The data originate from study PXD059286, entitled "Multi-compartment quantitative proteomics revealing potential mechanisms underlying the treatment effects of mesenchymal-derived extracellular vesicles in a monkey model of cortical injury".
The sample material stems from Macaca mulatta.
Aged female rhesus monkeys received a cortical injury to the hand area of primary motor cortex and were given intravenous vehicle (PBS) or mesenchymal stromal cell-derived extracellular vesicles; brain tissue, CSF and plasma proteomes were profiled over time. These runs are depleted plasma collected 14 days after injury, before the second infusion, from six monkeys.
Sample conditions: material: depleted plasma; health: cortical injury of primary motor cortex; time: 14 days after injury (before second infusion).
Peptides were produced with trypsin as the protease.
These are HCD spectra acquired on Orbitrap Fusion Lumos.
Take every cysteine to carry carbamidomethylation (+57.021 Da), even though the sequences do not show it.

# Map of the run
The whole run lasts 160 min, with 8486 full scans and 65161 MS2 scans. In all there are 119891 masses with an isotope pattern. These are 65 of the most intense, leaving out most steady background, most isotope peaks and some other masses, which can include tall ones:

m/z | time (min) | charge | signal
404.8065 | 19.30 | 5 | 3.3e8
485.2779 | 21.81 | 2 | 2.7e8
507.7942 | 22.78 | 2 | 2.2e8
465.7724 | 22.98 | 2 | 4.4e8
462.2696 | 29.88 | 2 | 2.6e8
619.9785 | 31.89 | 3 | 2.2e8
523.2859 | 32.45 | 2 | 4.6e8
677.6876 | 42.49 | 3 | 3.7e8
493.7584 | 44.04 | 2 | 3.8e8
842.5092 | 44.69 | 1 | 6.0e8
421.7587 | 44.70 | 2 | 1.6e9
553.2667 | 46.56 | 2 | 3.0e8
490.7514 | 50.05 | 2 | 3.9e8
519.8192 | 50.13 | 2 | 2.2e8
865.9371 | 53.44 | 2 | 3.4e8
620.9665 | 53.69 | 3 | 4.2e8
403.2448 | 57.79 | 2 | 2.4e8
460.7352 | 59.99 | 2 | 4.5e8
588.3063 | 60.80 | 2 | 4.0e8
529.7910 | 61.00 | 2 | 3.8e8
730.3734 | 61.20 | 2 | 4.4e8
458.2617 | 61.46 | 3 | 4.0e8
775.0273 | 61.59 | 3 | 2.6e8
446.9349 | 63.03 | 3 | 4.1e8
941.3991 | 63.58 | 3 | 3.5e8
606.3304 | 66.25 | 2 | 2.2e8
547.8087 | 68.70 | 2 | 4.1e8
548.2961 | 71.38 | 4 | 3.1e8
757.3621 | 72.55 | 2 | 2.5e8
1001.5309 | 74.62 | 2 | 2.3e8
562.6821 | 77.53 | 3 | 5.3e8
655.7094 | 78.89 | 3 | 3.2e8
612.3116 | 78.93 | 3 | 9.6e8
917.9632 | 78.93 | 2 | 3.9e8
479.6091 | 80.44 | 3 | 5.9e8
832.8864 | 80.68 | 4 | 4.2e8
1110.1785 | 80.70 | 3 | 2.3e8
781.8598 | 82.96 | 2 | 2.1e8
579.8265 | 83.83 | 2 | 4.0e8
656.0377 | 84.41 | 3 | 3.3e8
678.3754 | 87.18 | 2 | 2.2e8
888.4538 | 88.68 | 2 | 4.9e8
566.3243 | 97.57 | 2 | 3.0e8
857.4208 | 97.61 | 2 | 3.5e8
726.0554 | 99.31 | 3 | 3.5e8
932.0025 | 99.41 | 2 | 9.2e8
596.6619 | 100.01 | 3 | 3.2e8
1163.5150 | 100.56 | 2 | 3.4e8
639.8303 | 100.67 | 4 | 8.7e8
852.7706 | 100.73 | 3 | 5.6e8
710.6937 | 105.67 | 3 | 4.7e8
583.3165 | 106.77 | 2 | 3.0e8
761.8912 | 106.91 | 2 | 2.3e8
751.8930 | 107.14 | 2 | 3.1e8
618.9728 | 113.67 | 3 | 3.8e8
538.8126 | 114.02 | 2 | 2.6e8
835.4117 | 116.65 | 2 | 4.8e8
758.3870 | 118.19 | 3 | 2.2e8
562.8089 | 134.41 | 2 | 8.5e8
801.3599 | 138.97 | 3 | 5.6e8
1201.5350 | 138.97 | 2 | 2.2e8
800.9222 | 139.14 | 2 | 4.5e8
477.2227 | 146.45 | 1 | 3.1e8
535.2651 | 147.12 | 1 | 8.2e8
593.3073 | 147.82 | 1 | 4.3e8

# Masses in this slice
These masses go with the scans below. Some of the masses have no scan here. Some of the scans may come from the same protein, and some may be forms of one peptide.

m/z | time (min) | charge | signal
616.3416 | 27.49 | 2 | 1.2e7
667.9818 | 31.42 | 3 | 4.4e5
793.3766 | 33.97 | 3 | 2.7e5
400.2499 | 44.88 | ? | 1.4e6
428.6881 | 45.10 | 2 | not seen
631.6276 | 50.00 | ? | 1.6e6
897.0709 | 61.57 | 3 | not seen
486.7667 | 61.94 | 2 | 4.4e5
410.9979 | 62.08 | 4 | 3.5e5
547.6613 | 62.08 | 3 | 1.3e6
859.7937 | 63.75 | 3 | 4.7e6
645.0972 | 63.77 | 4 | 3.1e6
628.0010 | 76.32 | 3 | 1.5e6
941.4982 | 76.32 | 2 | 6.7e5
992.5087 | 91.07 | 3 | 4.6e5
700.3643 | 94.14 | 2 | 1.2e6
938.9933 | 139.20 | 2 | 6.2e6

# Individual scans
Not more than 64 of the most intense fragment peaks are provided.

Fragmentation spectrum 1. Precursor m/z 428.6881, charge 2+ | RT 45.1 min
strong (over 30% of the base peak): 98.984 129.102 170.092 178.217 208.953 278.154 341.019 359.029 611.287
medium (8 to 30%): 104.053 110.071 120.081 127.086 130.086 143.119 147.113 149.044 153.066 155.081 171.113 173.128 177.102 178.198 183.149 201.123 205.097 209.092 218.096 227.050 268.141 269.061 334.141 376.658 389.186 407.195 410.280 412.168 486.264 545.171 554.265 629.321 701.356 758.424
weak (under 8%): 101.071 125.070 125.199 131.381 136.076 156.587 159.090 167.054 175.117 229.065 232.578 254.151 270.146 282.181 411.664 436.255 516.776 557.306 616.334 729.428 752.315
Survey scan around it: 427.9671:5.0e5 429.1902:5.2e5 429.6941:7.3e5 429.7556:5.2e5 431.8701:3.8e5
Proposed peptide: NMGFEMK
Confidence: 0.99
Alternative assignments: none found
From: PZP alpha-2-macroglobulin like (LOC100430319, A0A1D5QF45)
Fragment annotation:
imm. M: 104.053
imm. F: 120.081
y1-H2O: 129.102
y1-NH3: 130.086
y1: 147.113
a2: 218.096
b2-NH3: 229.065
y2: 278.154
int. GFE: 334.141
y3-H2O: 389.186
y3: 407.195
y4: 554.265
y5: 611.287

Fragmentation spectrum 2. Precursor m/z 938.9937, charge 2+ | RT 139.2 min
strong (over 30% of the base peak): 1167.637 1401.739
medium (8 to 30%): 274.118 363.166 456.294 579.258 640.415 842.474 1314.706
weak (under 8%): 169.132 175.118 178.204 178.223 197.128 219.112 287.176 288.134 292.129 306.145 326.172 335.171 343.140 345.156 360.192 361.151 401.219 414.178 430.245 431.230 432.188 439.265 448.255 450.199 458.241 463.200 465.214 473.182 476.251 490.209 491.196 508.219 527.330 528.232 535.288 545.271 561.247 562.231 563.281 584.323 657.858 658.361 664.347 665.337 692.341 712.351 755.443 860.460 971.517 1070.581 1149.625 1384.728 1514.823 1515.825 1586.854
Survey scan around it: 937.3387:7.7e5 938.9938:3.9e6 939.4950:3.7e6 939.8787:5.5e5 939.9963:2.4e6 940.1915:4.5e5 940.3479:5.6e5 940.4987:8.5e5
Proposed peptide: GSFALSFPVESDIAPIAR
Confidence: 0.99
Alternative assignments: none found
From: PZP alpha-2-macroglobulin like (LOC100430319, A0A1D5QF45)
Fragment annotation:
int. PV-CO: 169.132
y1: 175.118
int. PV: 197.128
int. FA: 219.112
b3-H2O: 274.118
int. SFA-H2O: 288.134
b3: 292.129
int. SFA: 306.145
int. PVE: 326.172
a4: 335.171
b4-H2O: 345.156
b4: 363.166
int. SFPV: 431.230
y4-NH3: 439.265
a5: 448.255
y4: 456.294
b5-H2O: 458.241
b5: 476.251
y5: 527.330
int. PVESD: 528.232
a6: 535.288
b6-H2O: 545.271
b6: 563.281
y11++: 584.323
y6: 640.415
y12++: 657.858
y12++ iso1: 658.361
b7-H2O: 692.341
y7: 755.443
y8: 842.474
y9: 971.517
y10: 1070.581
y11-H2O: 1149.625
y11: 1167.637
y12: 1314.706
y13: 1401.739
y14: 1514.823
y14 iso1: 1515.825

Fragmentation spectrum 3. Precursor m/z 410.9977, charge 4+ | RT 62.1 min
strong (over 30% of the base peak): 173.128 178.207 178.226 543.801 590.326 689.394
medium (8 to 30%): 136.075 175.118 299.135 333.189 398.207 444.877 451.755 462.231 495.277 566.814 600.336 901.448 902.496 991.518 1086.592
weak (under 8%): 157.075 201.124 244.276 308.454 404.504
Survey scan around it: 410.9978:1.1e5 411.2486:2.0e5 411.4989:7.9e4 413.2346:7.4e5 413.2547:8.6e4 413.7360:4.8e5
Proposed peptide: LSLKLPSNVVKESAR
Confidence: 0.99
Alternative assignments: none found
From: PZP alpha-2-macroglobulin like (LOC100430319, A0A1D5QF45)
Fragment annotation:
a2: 173.128
y1: 175.118
b2: 201.124
int. PSN: 299.135
y3: 333.189
int. PSNV: 398.207
y8++: 451.755
y4: 462.231
y9++: 495.277
y10++: 543.801
y5: 590.326
y11++: 600.336
y6: 689.394
y8: 902.496
y10: 1086.592

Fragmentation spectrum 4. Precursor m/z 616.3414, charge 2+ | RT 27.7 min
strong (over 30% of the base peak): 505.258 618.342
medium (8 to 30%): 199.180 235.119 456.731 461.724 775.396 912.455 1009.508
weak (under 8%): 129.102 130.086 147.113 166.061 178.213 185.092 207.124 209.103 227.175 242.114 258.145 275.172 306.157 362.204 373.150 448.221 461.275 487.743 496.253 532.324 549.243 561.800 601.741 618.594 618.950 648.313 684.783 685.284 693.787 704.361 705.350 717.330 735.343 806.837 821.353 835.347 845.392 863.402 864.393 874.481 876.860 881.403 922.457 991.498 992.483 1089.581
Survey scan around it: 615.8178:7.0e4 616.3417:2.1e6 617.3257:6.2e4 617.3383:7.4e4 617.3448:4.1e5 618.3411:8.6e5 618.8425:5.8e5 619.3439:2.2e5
Proposed peptide: KNVQATEGRTK
Confidence: 0.35
Alternative assignments: something unlisted (prob. 0.65)
From: Zinc finger protein 74 (EGK_02807, A0A8J8YII7), if the peptide is right
Fragment annotation:
y1-H2O: 129.102
y1-NH3: 130.086
y1: 147.113
y4: 461.275

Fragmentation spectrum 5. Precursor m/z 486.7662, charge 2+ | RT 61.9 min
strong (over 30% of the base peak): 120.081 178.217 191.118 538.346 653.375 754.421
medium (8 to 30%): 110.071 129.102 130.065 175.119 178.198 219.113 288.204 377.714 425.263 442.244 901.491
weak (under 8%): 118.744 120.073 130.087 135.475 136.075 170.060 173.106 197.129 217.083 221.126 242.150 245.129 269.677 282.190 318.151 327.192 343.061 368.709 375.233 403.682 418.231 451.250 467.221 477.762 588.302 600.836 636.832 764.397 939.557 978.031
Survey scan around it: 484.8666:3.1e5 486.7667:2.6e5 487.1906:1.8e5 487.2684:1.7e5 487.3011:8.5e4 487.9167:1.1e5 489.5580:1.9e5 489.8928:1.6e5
Proposed peptide: unidentified

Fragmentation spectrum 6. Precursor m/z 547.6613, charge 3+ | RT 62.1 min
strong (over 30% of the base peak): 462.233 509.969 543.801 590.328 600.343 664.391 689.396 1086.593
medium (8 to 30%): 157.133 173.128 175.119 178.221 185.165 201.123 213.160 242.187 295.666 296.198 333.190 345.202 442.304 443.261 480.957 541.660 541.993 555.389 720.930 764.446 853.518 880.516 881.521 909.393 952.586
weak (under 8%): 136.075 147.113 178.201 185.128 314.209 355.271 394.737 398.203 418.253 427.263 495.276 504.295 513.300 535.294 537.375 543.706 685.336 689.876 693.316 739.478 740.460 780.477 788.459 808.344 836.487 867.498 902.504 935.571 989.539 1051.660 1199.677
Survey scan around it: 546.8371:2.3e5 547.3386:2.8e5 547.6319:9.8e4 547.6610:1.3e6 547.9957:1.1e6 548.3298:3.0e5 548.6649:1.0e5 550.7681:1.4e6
Same neutral mass as scan 3, in a different charge state and at about the same time. Shared peaks include that scan's y4, y5, y6, y8, y9++, y10, y10++ and y11++.
Proposed peptide: LSLKLPSNVVKESAR
Confidence: 0.99
Alternative assignments: none found
From: PZP alpha-2-macroglobulin like (LOC100430319, A0A1D5QF45)
Fragment annotation:
a2: 173.128
y1: 175.119
b2: 201.123
int. LK: 242.187
y5++: 295.666
b3-H2O: 296.198
b3: 314.209
y3: 333.190
y6++: 345.202
int. LKL: 355.271
y7++: 394.737
int. PSNV: 398.203
b8-H2O++: 418.253
b8++: 427.263
b4: 442.304
y12+++: 443.261
y4: 462.233
y13+++: 480.957
y9++: 495.276
y14+++: 509.969
b5-H2O: 537.375
prec-H2O+++: 541.660
prec-NH3+++: 541.993
y10++: 543.801
b5: 555.389
y5: 590.328
y11++: 600.343
y12++: 664.391
y6: 689.396
y13++: 720.930
b7: 739.478
y14++: 764.446
y7: 788.459
b8-NH3: 836.487
b8: 853.518
y8: 902.504
b9: 952.586
y9: 989.539
b10: 1051.660
y10: 1086.593
y11: 1199.677

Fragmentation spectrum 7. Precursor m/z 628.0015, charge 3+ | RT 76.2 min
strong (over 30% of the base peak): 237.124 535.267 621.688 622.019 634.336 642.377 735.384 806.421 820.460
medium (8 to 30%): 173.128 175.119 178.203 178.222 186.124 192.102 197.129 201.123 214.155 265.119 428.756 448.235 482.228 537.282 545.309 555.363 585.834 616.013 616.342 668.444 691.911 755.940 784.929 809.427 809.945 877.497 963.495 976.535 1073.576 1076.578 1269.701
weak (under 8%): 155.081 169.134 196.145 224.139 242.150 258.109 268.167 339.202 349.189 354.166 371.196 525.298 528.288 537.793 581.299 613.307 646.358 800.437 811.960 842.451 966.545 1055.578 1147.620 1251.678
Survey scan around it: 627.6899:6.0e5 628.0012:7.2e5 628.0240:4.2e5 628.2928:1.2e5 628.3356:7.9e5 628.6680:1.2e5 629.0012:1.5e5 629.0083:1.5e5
Proposed peptide: YTYGKPVPGLATVSLCR
Confidence: 0.99
Alternative assignments: none found
From: PZP alpha-2-macroglobulin like (LOC100430319, A0A1D5QF45)
Fragment annotation:
int. PG: 155.081
int. PV-CO: 169.134
int. TV-CO: 173.128
y1: 175.119
int. GK: 186.124
int. PV: 197.129
int. TV: 201.123
a2: 237.124
int. GLA: 242.150
b2: 265.119
int. PGL: 268.167
int. PGLA: 339.202
int. YGK: 349.189
y3: 448.235
y10-H2O++: 528.288
y4: 535.267
b5: 613.307
y5: 634.336
y6: 735.384
y15-H2O++: 800.437
y7: 806.421
b7: 809.427
b9: 963.495
y9: 976.535
y10-H2O: 1055.578
y10: 1073.576
b10: 1076.578
b11: 1147.620
y12-H2O: 1251.678
y12: 1269.701

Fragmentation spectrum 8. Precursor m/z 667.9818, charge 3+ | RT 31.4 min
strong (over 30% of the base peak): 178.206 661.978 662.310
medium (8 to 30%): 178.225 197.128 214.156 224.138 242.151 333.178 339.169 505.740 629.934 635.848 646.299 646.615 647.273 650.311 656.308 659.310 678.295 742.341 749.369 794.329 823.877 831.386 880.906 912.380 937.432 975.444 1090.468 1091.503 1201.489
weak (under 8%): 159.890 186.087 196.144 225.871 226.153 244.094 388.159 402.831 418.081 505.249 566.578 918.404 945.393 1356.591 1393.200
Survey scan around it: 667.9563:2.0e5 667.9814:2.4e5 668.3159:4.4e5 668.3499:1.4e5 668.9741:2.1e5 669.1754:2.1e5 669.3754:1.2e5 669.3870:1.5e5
Proposed peptide: QLNYKHQDGSYSTFGEK
Confidence: 0.99
Alternative assignments: none found
From: PZP alpha-2-macroglobulin like (LOC100430319, A0A1D5QF45)
Fragment annotation:
a2: 214.156
b2-H2O: 224.138
b2: 242.151
int. QD: 244.094
y3: 333.178
b3-NH3: 339.169
b8-H2O++: 505.249
b8-NH3++: 505.740
y6-H2O: 650.311
prec-H2O+++: 661.978
prec-NH3+++: 662.310
y12++: 678.295
y13++: 742.341
y14++: 823.877
y7: 831.386
y15++: 880.906
y8: 918.404
y16++: 937.432
y9: 975.444
y10: 1090.468
y11-NH3: 1201.489

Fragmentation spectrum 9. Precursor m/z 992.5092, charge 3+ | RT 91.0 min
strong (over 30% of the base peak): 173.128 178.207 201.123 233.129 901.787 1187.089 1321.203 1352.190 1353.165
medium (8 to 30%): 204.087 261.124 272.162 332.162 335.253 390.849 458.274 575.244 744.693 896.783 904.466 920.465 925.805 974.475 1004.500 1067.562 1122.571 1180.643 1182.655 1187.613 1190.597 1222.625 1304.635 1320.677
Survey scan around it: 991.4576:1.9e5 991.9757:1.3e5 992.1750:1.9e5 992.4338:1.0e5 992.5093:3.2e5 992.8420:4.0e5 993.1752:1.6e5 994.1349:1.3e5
Proposed peptide: unassigned

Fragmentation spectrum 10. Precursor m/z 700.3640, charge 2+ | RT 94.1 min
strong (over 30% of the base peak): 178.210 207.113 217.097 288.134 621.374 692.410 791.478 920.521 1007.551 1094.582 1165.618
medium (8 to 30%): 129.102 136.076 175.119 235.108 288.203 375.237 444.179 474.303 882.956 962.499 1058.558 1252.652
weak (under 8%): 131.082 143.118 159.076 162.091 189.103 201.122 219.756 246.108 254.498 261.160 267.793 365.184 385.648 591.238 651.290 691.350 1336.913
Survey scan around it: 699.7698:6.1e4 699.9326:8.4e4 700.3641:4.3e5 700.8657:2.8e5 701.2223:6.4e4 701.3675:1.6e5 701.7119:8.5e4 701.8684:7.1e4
Proposed peptide: FSASSEVAFVSIR
Confidence: 0.99
Alternative assignments: none found
From: PZP alpha-2-macroglobulin like (LOC100430319, A0A1D5QF45)
Fragment annotation:
int. SA-CO: 131.082
int. SA: 159.076
y1: 175.119
int. SI: 201.122
a2: 207.113
b2-H2O: 217.097
b2: 235.108
int. SAS: 246.108
b3-H2O: 288.134
y2: 288.203
y3: 375.237
y4: 474.303
b6-H2O: 591.238
y5: 621.374
y6: 692.410
y7: 791.478
y8: 920.521
y9: 1007.551
y10: 1094.582
y11: 1165.618
y12: 1252.652

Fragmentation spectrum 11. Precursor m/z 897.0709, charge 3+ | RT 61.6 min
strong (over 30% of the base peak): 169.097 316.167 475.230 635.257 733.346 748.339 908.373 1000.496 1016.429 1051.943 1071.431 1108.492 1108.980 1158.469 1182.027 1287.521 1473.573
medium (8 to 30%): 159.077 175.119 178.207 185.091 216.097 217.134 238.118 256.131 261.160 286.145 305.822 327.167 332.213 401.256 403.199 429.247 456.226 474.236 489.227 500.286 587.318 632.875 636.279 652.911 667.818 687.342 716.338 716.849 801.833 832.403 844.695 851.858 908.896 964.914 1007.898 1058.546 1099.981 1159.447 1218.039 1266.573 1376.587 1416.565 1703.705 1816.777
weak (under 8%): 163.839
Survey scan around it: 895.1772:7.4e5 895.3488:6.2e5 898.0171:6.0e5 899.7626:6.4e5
Proposed peptide: ASPAFLASQNTKGEESYCICGNER
Confidence: 0.99
Alternative assignments: none found
From: PZP alpha-2-macroglobulin like (LOC100430319, A0A1D5QF45)
Fragment annotation:
b2: 159.077
int. PA: 169.097
y1: 175.119
int. SP: 185.091
int. SQ: 216.097
y4++: 238.118
b3: 256.131
int. FL: 261.160
int. PAF: 316.167
b4: 327.167
int. SPAF: 403.199
b5-H2O: 456.226
b5: 474.236
y4: 475.230
int. PAFLA: 500.286
b6: 587.318
y5: 635.257
y6: 748.339
y14++: 851.858
y7: 908.373
y15++: 908.896
y17-NH3++: 1007.898
y17++: 1016.429
y18++: 1051.943
y8: 1071.431
y19-NH3++: 1099.981
y19++: 1108.492
y9: 1158.469
y20++: 1182.027
y10: 1287.521
y11: 1416.565
y12: 1473.573
y15: 1816.777

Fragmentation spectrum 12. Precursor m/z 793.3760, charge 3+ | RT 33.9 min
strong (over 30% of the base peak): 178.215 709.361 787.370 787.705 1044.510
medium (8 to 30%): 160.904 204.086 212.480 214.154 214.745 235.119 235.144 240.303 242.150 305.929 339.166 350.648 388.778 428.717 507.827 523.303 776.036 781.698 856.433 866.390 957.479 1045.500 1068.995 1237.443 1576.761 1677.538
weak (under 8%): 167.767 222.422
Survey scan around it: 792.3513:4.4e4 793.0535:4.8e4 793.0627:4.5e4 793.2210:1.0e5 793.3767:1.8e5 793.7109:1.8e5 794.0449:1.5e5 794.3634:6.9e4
Relative to scan 8, the neutral mass is about 376.18 Da heavier. The peaks in common include that scan's b2. Shifted by that mass, divided by the ion's charge: scan 8's y3 to 709.361 (y6 here), y12++ to 866.390 (y15++ here), y15++ to 1068.995 (y18++ here).
Proposed peptide: QLNYKHQDGSYSTFGEKYGR
Confidence: 0.90
Alternative assignments: none found
From: PZP alpha-2-macroglobulin like (LOC100430319, A0A1D5QF45)
Fragment annotation:
a2: 214.154
b2: 242.150
b3-NH3: 339.166
y7++: 428.717
y4: 523.303
y6: 709.361
prec-H2O+++: 787.370
prec-NH3+++: 787.705
y7: 856.433
y15++: 866.390
y8: 957.479
y9: 1044.510
y18++: 1068.995

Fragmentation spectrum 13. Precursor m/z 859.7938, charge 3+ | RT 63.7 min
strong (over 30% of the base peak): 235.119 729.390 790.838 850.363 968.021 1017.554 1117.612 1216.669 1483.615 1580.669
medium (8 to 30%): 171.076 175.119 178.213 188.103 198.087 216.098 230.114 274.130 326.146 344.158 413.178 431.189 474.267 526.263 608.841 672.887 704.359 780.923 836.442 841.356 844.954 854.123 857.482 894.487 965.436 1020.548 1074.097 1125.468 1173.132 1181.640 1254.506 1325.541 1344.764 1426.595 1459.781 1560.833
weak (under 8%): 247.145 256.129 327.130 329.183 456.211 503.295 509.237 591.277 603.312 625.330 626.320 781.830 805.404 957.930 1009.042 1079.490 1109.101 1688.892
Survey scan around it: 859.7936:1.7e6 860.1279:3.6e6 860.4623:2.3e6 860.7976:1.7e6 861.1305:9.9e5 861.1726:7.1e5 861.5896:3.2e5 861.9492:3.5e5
Proposed peptide: NTQSLVFVQTDKPVYKPEQTVR
Confidence: 0.99
Alternative assignments: none found
From: PZP alpha-2-macroglobulin like (LOC100430319, A0A1D5QF45)
Fragment annotation:
y1: 175.119
a2: 188.103
b2-H2O: 198.087
b2: 216.098
int. TQ: 230.114
int. VF: 247.145
b3-H2O: 326.146
b3-NH3: 327.130
int. QSL: 329.183
b3: 344.158
b4-H2O: 413.178
b4: 431.189
int. PEQT: 456.211
y4: 503.295
b5-H2O: 526.263
y10++: 608.841
b6-H2O: 625.330
b6-NH3: 626.320
y11++: 672.887
y6: 729.390
y13++: 780.923
y14-NH3++: 836.442
y14++: 844.954
prec-NH3+++: 854.123
y7: 857.482
y15++: 894.487
y16++: 968.021
y17-NH3++: 1009.042
y8: 1020.548
y18++: 1074.097
y19-NH3++: 1109.101
y19++: 1117.612
y20-NH3++: 1173.132
y20++: 1181.640
y10: 1216.669
y11: 1344.764
y12: 1459.781
y13: 1560.833
y14: 1688.892

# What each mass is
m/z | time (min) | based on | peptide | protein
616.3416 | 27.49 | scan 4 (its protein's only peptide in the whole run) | KNVQATEGRTK (only a guess) | Zinc finger protein 74 (A0A8J8YII7), if the peptide is right (rests on one peptide)
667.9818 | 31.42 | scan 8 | QLNYKHQDGSYSTFGEK | PZP alpha-2-macroglobulin like (A0A1D5QF45)
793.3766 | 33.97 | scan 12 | QLNYKHQDGSYSTFGEKYGR | PZP alpha-2-macroglobulin like (A0A1D5QF45)
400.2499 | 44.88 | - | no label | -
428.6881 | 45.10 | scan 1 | NMGFEMK | PZP alpha-2-macroglobulin like (A0A1D5QF45)
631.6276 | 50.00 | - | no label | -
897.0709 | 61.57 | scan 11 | ASPAFLASQNTKGEESYCICGNER | PZP alpha-2-macroglobulin like (A0A1D5QF45)
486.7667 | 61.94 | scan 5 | no label | -
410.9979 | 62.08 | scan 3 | LSLKLPSNVVKESAR | PZP alpha-2-macroglobulin like (A0A1D5QF45)
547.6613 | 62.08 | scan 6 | LSLKLPSNVVKESAR | PZP alpha-2-macroglobulin like (A0A1D5QF45)
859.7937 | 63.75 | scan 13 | NTQSLVFVQTDKPVYKPEQTVR | PZP alpha-2-macroglobulin like (A0A1D5QF45)
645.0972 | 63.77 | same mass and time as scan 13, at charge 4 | NTQSLVFVQTDKPVYKPEQTVR | PZP alpha-2-macroglobulin like (A0A1D5QF45)
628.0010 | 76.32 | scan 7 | YTYGKPVPGLATVSLCR | PZP alpha-2-macroglobulin like (A0A1D5QF45)
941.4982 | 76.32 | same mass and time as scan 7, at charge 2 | YTYGKPVPGLATVSLCR | PZP alpha-2-macroglobulin like (A0A1D5QF45)
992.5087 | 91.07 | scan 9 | no label | -
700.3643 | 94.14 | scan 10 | FSASSEVAFVSIR | PZP alpha-2-macroglobulin like (A0A1D5QF45)
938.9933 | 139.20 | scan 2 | GSFALSFPVESDIAPIAR | PZP alpha-2-macroglobulin like (A0A1D5QF45)

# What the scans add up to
- Scans 1, 2, 3, 6, 7, 8, 10, 11, 12 and 13: 9 peptides of PZP alpha-2-macroglobulin like (LOC100430319, A0A1D5QF45). These scans cover residues 93-105, 123-144, 253-269, 309-315, 518-535, 837-860, 938-952 and 1022-1041 of its 1483 residues.